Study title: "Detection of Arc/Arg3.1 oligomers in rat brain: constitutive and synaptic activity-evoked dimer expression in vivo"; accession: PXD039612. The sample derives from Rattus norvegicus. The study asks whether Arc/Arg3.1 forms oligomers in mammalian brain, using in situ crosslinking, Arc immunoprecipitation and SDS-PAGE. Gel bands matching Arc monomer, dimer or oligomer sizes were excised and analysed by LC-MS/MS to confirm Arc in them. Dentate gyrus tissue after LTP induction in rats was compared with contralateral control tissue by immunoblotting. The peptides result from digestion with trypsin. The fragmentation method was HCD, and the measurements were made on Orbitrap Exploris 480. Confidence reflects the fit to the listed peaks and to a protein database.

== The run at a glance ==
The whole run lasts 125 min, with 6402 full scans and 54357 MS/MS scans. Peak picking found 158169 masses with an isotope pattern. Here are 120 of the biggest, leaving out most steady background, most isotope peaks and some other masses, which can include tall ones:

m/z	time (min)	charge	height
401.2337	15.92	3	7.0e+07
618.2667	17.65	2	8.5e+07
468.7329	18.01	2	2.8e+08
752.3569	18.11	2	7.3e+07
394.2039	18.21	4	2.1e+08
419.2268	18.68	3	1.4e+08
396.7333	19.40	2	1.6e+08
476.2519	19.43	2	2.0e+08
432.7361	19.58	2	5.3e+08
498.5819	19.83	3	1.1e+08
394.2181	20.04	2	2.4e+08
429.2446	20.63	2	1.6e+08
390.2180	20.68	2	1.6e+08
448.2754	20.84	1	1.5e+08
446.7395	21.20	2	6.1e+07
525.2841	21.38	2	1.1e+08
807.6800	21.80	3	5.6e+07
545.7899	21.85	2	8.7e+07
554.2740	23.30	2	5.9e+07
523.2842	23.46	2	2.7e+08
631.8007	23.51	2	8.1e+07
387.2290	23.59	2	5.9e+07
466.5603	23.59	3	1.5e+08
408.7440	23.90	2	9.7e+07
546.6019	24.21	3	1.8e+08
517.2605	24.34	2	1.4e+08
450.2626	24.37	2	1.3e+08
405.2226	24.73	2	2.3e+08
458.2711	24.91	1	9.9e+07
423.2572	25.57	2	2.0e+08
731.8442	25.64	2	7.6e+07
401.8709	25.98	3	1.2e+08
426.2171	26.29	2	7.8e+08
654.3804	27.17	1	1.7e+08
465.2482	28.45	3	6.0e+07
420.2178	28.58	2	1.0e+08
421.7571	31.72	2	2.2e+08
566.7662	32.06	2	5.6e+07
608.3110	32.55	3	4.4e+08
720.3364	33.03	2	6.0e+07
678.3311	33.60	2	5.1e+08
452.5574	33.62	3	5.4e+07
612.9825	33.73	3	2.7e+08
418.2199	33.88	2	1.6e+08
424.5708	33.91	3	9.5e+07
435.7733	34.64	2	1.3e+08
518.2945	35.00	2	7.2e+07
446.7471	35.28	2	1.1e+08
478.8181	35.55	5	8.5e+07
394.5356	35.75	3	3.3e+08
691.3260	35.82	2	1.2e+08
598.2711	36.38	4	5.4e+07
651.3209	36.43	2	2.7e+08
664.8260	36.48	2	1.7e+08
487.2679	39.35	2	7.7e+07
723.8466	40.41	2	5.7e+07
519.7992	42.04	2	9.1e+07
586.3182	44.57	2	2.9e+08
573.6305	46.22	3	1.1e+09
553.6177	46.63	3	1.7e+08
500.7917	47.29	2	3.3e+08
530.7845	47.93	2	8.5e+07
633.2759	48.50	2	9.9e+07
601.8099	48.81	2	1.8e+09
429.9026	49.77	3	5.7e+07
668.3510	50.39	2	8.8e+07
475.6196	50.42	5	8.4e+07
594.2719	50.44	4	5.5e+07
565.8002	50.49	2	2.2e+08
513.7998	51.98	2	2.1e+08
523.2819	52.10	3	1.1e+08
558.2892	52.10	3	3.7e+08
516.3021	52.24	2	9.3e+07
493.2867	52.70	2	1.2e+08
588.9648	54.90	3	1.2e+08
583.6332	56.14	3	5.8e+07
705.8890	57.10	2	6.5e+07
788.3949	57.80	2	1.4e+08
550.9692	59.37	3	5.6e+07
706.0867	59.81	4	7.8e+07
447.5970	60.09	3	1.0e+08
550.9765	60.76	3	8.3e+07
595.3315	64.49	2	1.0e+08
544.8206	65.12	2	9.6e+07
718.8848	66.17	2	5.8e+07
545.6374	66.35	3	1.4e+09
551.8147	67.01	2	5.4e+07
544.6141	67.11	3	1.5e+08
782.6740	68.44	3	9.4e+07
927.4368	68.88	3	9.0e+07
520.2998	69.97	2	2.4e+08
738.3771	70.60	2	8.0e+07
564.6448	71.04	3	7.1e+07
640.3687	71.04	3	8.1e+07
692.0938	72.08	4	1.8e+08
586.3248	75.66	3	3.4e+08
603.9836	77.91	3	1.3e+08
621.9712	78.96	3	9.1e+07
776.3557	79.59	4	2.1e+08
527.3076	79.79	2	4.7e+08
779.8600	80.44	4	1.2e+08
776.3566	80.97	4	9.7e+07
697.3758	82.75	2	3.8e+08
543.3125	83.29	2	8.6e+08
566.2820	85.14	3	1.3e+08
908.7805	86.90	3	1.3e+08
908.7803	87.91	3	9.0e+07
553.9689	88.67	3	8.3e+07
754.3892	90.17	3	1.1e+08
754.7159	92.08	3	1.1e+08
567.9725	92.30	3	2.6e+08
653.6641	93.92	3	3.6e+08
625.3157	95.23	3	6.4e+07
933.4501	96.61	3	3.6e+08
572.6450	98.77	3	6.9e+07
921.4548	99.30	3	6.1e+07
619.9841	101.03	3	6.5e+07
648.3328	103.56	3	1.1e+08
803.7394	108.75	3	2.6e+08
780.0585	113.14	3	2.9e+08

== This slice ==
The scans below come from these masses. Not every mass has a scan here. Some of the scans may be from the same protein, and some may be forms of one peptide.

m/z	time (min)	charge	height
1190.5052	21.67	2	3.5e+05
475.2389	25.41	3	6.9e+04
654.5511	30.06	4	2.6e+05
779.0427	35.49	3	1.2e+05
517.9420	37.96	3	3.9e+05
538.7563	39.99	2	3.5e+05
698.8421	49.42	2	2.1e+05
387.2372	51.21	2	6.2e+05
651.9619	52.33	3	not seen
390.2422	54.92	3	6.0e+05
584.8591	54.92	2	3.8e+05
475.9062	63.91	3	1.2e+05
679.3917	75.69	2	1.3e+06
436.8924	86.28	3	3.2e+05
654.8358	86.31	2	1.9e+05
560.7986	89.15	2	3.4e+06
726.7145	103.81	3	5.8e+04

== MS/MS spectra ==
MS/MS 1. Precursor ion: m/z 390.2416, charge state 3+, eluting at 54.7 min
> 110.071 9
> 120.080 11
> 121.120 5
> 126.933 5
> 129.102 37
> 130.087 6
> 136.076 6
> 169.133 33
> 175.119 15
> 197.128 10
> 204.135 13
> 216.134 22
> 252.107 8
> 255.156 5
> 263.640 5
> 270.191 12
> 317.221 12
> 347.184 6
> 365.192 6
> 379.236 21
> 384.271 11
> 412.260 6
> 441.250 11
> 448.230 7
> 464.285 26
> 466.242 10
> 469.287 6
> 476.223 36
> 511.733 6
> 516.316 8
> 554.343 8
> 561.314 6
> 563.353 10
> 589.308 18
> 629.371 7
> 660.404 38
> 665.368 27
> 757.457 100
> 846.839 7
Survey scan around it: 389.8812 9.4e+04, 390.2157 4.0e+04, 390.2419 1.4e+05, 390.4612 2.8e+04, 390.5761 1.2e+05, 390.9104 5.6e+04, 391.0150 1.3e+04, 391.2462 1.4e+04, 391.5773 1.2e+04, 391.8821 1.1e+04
Ion assignments:
m/z 204.135: y2 +GK
m/z 317.221: y3 +L
m/z 464.285: y4 +F
m/z 563.353: y5 +V
m/z 660.404: y6 +P
m/z 757.457: y7 +P
m/z 379.236: y7²⁺
m/z 197.128: b2 +PV
m/z 412.260: b4 +SK
m/z 255.156: b5²⁺ +P
m/z 129.102: y1-H2O
m/z 130.087: y1-NH3
m/z 169.133: a2
m/z 216.134: SK internal
m/z 441.250: PPVF internal
m/z 120.080: immonium F
Peptide call: PVSKPPVFLGK
ID confidence: 0.99

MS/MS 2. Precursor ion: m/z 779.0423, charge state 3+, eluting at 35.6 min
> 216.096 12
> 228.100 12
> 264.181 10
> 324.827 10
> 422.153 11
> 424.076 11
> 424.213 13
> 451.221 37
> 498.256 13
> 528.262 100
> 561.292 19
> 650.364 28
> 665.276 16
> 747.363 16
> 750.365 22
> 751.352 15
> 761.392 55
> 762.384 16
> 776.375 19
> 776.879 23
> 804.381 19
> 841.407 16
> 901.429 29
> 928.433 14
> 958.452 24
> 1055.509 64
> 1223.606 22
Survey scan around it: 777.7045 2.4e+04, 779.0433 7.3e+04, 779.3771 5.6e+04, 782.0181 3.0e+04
Ion assignments:
m/z 561.292: y5
m/z 747.363: y7 +GE
m/z 804.381: y8 +G
m/z 901.429: y9 +P
m/z 451.221: y9²⁺
m/z 958.452: y10 +G
m/z 1055.509: y11 +P
m/z 528.262: y11²⁺
m/z 1223.606: y13 +PA
Peptide call: SSGTAPAPASPSTPAPGPGGEAESVR
ID confidence: 0.90

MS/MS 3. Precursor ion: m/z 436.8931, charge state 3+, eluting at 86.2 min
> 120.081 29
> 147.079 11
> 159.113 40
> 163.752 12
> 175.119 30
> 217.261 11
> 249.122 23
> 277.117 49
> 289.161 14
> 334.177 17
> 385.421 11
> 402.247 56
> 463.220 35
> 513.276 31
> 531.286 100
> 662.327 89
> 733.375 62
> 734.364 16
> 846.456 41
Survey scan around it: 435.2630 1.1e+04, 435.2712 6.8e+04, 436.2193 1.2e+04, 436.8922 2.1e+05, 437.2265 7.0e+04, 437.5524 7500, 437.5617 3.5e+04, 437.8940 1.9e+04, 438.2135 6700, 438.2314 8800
Ion assignments:
m/z 175.119: y1 +R
m/z 289.161: y2 +N
m/z 402.247: y3 +L
m/z 531.286: y4 +E
m/z 662.327: y5 +M
m/z 733.375: y6 +A
m/z 846.456: y7 +I
m/z 334.177: b3 +SVF
m/z 463.220: b4 +E
m/z 513.276: y4-H2O
m/z 159.113: a2
m/z 249.122: FE-CO internal
m/z 277.117: FE internal
m/z 120.081: immonium F
Peptide call: SVFEIAMELNR
ID confidence: 0.99

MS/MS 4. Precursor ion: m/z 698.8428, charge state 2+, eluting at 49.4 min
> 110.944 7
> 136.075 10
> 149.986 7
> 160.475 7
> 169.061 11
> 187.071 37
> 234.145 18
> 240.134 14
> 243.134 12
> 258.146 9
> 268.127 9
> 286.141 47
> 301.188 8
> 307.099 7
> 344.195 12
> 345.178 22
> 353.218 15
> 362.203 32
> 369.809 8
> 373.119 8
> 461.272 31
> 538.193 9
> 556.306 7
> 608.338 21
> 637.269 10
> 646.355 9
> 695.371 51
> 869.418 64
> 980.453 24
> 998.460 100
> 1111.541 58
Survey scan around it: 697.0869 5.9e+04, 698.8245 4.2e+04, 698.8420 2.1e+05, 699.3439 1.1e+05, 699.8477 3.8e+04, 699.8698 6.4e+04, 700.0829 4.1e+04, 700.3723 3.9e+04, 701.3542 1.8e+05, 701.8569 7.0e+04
Ion assignments:
m/z 234.145: y2 +SK
m/z 362.203: y3 +Q
m/z 461.272: y4 +V
m/z 608.338: y5 +F
m/z 695.371: y6 +S
m/z 869.418: y7 +C[Propionamide]
m/z 998.460: y8 +E
m/z 1111.541: y9 +I
m/z 187.071: b2 +EG
m/z 286.141: b3 +V
m/z 344.195: y3-H2O
m/z 345.178: y3-NH3
m/z 980.453: y8-H2O
m/z 169.061: b2-H2O
m/z 268.127: b3-H2O
m/z 258.146: a3
m/z 243.134: IE internal
m/z 538.193: EC[Propionamide]SF internal
Peptide call: EGVIEC[Propionamide]SFVQSK
ID confidence: 0.90

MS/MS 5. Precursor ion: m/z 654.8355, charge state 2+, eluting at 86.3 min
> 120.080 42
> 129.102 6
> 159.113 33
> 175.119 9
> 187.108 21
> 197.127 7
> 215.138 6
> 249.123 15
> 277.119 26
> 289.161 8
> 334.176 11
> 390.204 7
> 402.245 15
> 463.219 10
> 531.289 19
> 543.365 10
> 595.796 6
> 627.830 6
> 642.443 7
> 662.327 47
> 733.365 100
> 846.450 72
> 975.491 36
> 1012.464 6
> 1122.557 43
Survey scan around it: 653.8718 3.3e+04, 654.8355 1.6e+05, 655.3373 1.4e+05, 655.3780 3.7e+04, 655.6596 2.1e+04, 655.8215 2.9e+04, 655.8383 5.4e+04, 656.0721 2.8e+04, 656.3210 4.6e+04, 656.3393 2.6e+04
The same neutral mass as scan 3, at another charge and at about the same time. Recurring here: that scan's b4, y1, y2, y3, y4, y5, y6 and y7.
Ion assignments:
m/z 175.119: y1 +R
m/z 289.161: y2 +N
m/z 402.245: y3 +L
m/z 531.289: y4 +E
m/z 662.327: y5 +M
m/z 733.365: y6 +A
m/z 846.450: y7 +I
m/z 975.491: y8 +E
m/z 1122.557: y9 +F
m/z 187.108: b2 +SV
m/z 334.176: b3 +F
m/z 463.219: b4 +E
m/z 159.113: a2
m/z 249.123: FE-CO internal
m/z 277.119: FE internal
m/z 390.204: FEI internal
m/z 120.080: immonium F
Peptide call: SVFEIAMELNR
ID confidence: 0.99

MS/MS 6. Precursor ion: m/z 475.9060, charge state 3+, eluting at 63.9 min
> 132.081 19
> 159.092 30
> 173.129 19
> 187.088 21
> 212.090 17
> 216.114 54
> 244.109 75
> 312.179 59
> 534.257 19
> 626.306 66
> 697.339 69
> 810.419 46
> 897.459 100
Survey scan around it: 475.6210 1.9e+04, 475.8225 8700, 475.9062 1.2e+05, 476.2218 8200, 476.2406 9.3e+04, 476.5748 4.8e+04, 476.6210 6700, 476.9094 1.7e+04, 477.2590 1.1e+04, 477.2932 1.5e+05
Ion assignments:
m/z 312.179: y2 +HR
m/z 626.306: y5 +AQD
m/z 697.339: y6 +A
m/z 810.419: y7 +L
m/z 897.459: y8 +S
m/z 244.109: b2 +GW
m/z 216.114: a2
m/z 159.092: immonium W
Peptide call: GWVWSLAAQDHR
ID confidence: 0.99

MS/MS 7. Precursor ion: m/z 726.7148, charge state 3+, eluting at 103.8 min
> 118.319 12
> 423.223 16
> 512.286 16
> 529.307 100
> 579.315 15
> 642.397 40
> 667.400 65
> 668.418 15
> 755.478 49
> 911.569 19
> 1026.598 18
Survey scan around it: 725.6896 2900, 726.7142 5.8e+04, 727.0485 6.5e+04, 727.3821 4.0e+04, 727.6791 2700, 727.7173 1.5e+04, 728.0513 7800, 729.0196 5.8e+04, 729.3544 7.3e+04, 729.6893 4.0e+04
Ion assignments:
m/z 529.307: y5
m/z 642.397: y6 +L
m/z 755.478: y7 +I
m/z 911.569: y9 +GV
m/z 1026.598: y10 +D
m/z 667.400: y13²⁺ +PPL
m/z 512.286: y5-NH3
m/z 423.223: PPLD internal
m/z 579.315: PPLDGV internal
Peptide call: DGEEELATPPLDGVILPGVTR
ID confidence: 0.90

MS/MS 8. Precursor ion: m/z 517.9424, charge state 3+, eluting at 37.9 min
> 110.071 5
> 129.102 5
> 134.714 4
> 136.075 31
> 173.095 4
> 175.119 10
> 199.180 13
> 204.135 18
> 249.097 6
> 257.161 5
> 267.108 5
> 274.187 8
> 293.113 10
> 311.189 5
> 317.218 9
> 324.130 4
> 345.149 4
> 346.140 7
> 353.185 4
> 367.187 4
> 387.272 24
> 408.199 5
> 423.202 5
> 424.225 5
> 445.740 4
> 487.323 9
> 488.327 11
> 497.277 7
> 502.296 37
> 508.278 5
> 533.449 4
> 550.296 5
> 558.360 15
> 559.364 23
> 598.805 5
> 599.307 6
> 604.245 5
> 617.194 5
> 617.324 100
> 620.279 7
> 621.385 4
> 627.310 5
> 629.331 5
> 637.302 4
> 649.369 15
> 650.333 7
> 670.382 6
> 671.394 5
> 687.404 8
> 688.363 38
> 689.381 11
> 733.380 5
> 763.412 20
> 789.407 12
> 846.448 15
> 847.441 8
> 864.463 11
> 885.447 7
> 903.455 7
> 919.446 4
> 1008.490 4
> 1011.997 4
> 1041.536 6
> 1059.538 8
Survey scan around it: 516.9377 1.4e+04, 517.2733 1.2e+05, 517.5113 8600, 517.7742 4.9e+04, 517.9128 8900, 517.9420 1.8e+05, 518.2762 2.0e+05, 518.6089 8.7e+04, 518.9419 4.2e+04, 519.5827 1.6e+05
Ion assignments:
m/z 175.119: y1 +R
m/z 274.187: y2 +V
m/z 387.272: y3 +L
m/z 502.296: y4 +D
m/z 617.324: y5 +D
m/z 688.363: y6 +A
m/z 789.407: y7 +T
m/z 903.455: y8 +N
m/z 1059.538: y10 +GV
m/z 598.805: y11²⁺ +H
m/z 550.296: b5
m/z 649.369: b6 +V
m/z 763.412: b7 +N
m/z 864.463: b8 +T
m/z 257.161: y2-NH3
m/z 599.307: y5-H2O
m/z 885.447: y8-H2O
m/z 1041.536: y10-H2O
m/z 846.448: b8-H2O
m/z 847.441: b8-NH3
m/z 424.225: b8-NH3²⁺
m/z 199.180: a2
m/z 249.097: EH-H2O internal
m/z 267.108: EH internal
m/z 324.130: EHG internal
m/z 408.199: HGVN internal
m/z 423.202: EHGV internal
m/z 110.071: immonium H
Peptide call: LIEHGVNTADDLVR
ID confidence: 0.99

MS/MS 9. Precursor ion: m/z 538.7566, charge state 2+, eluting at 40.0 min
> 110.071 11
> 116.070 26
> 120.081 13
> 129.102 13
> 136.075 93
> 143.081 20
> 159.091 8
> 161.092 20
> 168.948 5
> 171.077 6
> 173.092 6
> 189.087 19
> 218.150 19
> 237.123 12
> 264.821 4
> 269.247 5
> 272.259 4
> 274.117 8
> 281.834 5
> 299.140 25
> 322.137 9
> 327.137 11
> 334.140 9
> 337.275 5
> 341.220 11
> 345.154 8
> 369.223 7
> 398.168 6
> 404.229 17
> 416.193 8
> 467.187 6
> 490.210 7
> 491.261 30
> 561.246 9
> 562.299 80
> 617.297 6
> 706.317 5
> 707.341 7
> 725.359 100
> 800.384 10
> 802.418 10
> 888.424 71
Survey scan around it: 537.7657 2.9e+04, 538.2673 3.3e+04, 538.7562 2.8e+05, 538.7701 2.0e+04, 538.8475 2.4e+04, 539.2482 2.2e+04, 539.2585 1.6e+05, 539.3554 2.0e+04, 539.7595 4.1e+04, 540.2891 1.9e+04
Ion assignments:
m/z 218.150: y2 +AK
m/z 404.229: y3 +W
m/z 491.261: y4 +S
m/z 562.299: y5 +A
m/z 725.359: y6 +Y
m/z 888.424: y7 +Y
m/z 189.087: b2 +ST
m/z 129.102: y1-H2O
m/z 171.077: b2-H2O
m/z 334.140: b3-H2O
m/z 161.092: a2
m/z 274.117: SW internal
m/z 322.137: YAS internal
m/z 345.154: ASW internal
m/z 398.168: YYA internal
m/z 416.193: ASWA internal
m/z 136.075: immonium Y
m/z 159.091: immonium W
Peptide call: STYYASWAK
ID confidence: 0.99

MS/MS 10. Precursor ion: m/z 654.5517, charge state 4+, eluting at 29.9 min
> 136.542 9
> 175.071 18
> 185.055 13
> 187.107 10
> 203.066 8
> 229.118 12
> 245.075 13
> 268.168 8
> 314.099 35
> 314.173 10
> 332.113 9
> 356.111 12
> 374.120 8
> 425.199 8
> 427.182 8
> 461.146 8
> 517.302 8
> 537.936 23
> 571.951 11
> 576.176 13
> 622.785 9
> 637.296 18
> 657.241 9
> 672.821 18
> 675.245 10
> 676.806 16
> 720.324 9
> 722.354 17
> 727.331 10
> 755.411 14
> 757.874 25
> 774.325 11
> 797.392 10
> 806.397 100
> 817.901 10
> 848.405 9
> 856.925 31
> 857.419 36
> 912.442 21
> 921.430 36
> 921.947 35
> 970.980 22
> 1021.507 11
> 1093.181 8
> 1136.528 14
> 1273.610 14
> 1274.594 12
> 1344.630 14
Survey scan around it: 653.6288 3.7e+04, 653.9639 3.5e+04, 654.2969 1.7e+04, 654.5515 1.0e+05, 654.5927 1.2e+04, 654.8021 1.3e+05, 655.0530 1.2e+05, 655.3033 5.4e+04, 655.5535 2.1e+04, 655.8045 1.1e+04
Ion assignments:
m/z 517.302: y4
m/z 755.411: y6 +TH
m/z 1021.507: y8 +EH
m/z 1136.528: y9 +D
m/z 1273.610: y10 +H
m/z 637.296: y10²⁺
m/z 425.199: y10³⁺
m/z 1344.630: y11 +A
m/z 672.821: y11²⁺
m/z 722.354: y12²⁺ +V
m/z 757.874: y13²⁺ +A
m/z 806.397: y14²⁺ +P
m/z 537.936: y14³⁺
m/z 856.925: y15²⁺ +T
m/z 921.430: y16²⁺ +E
m/z 970.980: y17²⁺ +V
m/z 203.066: b2 +DS
m/z 332.113: b3 +E
m/z 461.146: b4 +E
m/z 576.176: b5 +D
m/z 675.245: b6 +V
m/z 774.325: b7 +V
m/z 797.392: y14-H2O²⁺
m/z 848.405: y15-NH3²⁺
m/z 912.442: y16-H2O²⁺
m/z 185.055: b2-H2O
m/z 314.099: b3-H2O
m/z 657.241: b6-H2O
m/z 175.071: a2
m/z 229.118: VE internal
m/z 268.168: PAV internal
m/z 314.173: DVV internal
m/z 356.111: EED-H2O internal
m/z 374.120: EED internal
m/z 857.419: y15²⁺ M+1
Peptide call: DSEEDVVETPAVAHDEHTHQEIK
ID confidence: 0.99

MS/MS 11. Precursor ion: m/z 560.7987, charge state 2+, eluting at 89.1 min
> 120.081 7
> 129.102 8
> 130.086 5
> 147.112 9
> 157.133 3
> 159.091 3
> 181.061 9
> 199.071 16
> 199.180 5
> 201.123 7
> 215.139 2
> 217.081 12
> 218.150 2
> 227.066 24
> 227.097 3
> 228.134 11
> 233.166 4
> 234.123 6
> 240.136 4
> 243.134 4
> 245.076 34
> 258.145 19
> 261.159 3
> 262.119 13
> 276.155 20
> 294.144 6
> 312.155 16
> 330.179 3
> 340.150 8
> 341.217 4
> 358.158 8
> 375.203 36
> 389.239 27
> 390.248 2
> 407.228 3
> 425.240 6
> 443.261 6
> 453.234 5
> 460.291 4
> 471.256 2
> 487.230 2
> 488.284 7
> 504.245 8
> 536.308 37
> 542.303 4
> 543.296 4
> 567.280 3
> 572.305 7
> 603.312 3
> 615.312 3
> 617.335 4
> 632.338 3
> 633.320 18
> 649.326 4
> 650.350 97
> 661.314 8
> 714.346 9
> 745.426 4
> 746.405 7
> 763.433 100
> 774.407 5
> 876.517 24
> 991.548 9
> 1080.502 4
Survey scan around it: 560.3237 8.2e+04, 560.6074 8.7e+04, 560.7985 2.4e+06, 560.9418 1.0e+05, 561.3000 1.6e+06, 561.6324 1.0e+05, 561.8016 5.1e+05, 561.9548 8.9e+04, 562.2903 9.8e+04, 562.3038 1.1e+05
Ion assignments:
m/z 147.112: y1 +K
m/z 276.155: y2 +E
m/z 389.239: y3 +L
m/z 536.308: y4 +F
m/z 650.350: y5 +N
m/z 763.433: y6 +L
m/z 876.517: y7 +I
m/z 991.548: y8 +D
m/z 245.076: b2 +ED
m/z 358.158: b3 +I
m/z 129.102: y1-H2O
m/z 130.086: y1-NH3
m/z 258.145: y2-H2O
m/z 632.338: y5-H2O
m/z 633.320: y5-NH3
m/z 745.426: y6-H2O
m/z 746.405: y6-NH3
m/z 227.066: b2-H2O
m/z 340.150: b3-H2O
m/z 453.234: b4-H2O
m/z 567.280: b5-H2O
m/z 714.346: b6-H2O
m/z 217.081: a2
m/z 215.139: LE-CO internal
m/z 228.134: LN internal
m/z 233.166: FL-CO internal
m/z 234.123: NF-CO internal
m/z 243.134: LE internal
m/z 261.159: FL internal
m/z 262.119: NF internal
m/z 341.217: ILN internal
m/z 375.203: LNF internal
m/z 488.284: ILNF internal
m/z 504.245: NFLE internal
m/z 120.081: immonium F
Peptide call: EDILNFLEK
ID confidence: 0.99

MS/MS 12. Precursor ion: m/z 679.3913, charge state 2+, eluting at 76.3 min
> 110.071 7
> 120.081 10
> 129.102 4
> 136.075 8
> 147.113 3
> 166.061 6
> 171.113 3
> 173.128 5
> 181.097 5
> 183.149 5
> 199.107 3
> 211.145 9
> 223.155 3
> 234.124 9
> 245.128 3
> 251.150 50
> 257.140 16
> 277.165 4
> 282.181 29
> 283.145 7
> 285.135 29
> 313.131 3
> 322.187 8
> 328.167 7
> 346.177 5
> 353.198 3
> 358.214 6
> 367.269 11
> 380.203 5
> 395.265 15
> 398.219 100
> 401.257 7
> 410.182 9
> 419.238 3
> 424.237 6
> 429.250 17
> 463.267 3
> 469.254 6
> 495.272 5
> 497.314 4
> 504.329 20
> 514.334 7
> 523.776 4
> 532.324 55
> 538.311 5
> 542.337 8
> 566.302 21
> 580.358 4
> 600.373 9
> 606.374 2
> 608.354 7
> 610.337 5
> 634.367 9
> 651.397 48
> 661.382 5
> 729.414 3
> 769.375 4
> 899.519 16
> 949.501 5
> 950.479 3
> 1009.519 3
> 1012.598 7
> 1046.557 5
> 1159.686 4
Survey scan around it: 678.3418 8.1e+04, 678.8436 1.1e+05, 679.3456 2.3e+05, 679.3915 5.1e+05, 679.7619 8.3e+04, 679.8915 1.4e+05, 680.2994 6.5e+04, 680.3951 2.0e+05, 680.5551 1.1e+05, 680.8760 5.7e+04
Ion assignments:
m/z 147.113: y1 +K
m/z 600.373: y6
m/z 729.414: y7 +E
m/z 899.519: y9 +GI
m/z 1012.598: y10 +I
m/z 199.107: b2 +PT
m/z 346.177: b3 +F
m/z 129.102: y1-H2O
m/z 181.097: b2-H2O
m/z 328.167: b3-H2O
m/z 171.113: a2
m/z 120.081: immonium F
Peptide call: PTFIGIEPSLGVK
ID confidence: 0.80

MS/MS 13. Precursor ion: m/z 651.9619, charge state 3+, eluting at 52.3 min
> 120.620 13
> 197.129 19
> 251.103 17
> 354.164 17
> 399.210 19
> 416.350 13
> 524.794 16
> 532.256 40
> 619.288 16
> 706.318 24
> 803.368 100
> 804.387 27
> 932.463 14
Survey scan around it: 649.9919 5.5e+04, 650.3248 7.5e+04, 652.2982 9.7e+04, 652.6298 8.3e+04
Ion assignments:
m/z 532.256: y4
m/z 619.288: y5 +S
m/z 706.318: y6 +S
m/z 803.368: y7 +P
m/z 354.164: b3-H2O
Peptide call: EIEIDYTGTEPSSPC[Propionamide]NK
ID confidence: 0.40

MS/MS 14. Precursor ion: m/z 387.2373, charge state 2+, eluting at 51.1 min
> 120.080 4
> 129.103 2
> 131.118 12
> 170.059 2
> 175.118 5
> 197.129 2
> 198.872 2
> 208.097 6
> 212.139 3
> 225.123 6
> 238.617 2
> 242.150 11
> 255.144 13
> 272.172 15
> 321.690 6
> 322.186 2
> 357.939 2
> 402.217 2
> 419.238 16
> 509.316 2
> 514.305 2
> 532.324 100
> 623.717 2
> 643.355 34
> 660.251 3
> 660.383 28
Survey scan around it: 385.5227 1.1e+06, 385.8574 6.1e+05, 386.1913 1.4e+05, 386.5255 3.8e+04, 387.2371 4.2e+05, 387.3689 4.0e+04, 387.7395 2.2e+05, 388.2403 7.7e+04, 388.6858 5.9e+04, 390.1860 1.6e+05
Ion assignments:
m/z 175.118: y1 +R
m/z 272.172: y2 +P
m/z 419.238: y3 +F
m/z 532.324: y4 +L
m/z 242.150: b3 +ALG
m/z 255.144: y2-NH3
m/z 402.217: y3-NH3
m/z 120.080: immonium F
Peptide call: ALGLFPR
ID confidence: 0.85

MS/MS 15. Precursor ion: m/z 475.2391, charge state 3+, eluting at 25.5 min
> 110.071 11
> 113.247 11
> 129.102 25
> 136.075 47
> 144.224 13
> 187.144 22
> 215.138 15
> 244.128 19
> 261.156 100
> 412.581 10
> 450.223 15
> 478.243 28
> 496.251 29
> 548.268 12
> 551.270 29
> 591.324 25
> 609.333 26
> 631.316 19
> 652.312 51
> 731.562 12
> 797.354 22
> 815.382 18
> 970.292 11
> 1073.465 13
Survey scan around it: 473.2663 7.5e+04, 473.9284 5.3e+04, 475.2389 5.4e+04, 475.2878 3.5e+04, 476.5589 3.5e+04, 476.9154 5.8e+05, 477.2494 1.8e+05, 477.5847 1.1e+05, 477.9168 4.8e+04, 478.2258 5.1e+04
Ion assignments:
m/z 450.223: y4
m/z 551.270: y5 +T
m/z 652.312: y6 +T
m/z 815.382: y7 +Y
m/z 496.251: b5
m/z 609.333: b6 +L
m/z 129.102: y1-H2O
m/z 244.128: y2-H2O
m/z 797.354: y7-H2O
m/z 478.243: b5-H2O
m/z 591.324: b6-H2O
m/z 187.144: TL-CO internal
m/z 215.138: TL internal
m/z 110.071: immonium H
m/z 136.075: immonium Y
Peptide call: HSLGTLYTTSTDK
ID confidence: 0.90

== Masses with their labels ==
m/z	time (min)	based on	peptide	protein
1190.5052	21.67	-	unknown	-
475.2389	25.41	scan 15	HSLGTLYTTSTDK	Fbxw9
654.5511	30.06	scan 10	DSEEDVVETPAVAHDEHTHQEIK	Dbt
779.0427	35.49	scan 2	SSGTAPAPASPSTPAPGPGGEAESVR	Spast
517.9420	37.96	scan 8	LIEHGVNTADDLVR	Crlf3
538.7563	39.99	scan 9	STYYASWAK	-
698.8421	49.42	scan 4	EGVIEC[Propionamide]SFVQSK	Mdh2
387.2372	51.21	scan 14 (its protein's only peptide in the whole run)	ALGLFPR	Adgre5 (rests on one peptide)
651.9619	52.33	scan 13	EIEIDYTGTEPSSPC[Propionamide]NK (only a guess)	Tmem30a, if the peptide is right
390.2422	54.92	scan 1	PVSKPPVFLGK	Dbt
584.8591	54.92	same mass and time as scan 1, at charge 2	PVSKPPVFLGK	Dbt
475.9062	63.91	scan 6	GWVWSLAAQDHR	Fbxw9
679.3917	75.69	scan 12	PTFIGIEPSLGVK (uncertain)	Bcat1, if the peptide is right
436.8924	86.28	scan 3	SVFEIAMELNR	Dbt
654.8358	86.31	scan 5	SVFEIAMELNR	Dbt
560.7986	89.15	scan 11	EDILNFLEK	Dbt
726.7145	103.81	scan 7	DGEEELATPPLDGVILPGVTR	Bcat1

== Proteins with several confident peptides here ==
- Scans 1, 3, 5, 10 and 11: 4 peptides of Dihydrolipoamide acetyltransferase component of pyruvate dehydrogenase complex (Dbt, F7EMY8). These scans cover residues 145-167, 203-211, 240-250 and 366-376 of its 482 residues.
- Scans 6 and 15: 2 peptides of F-box/WD repeat-containing protein 9 (Fbxw9, A6IY33). These scans cover residues 227-238 and 408-420 of its 469 residues.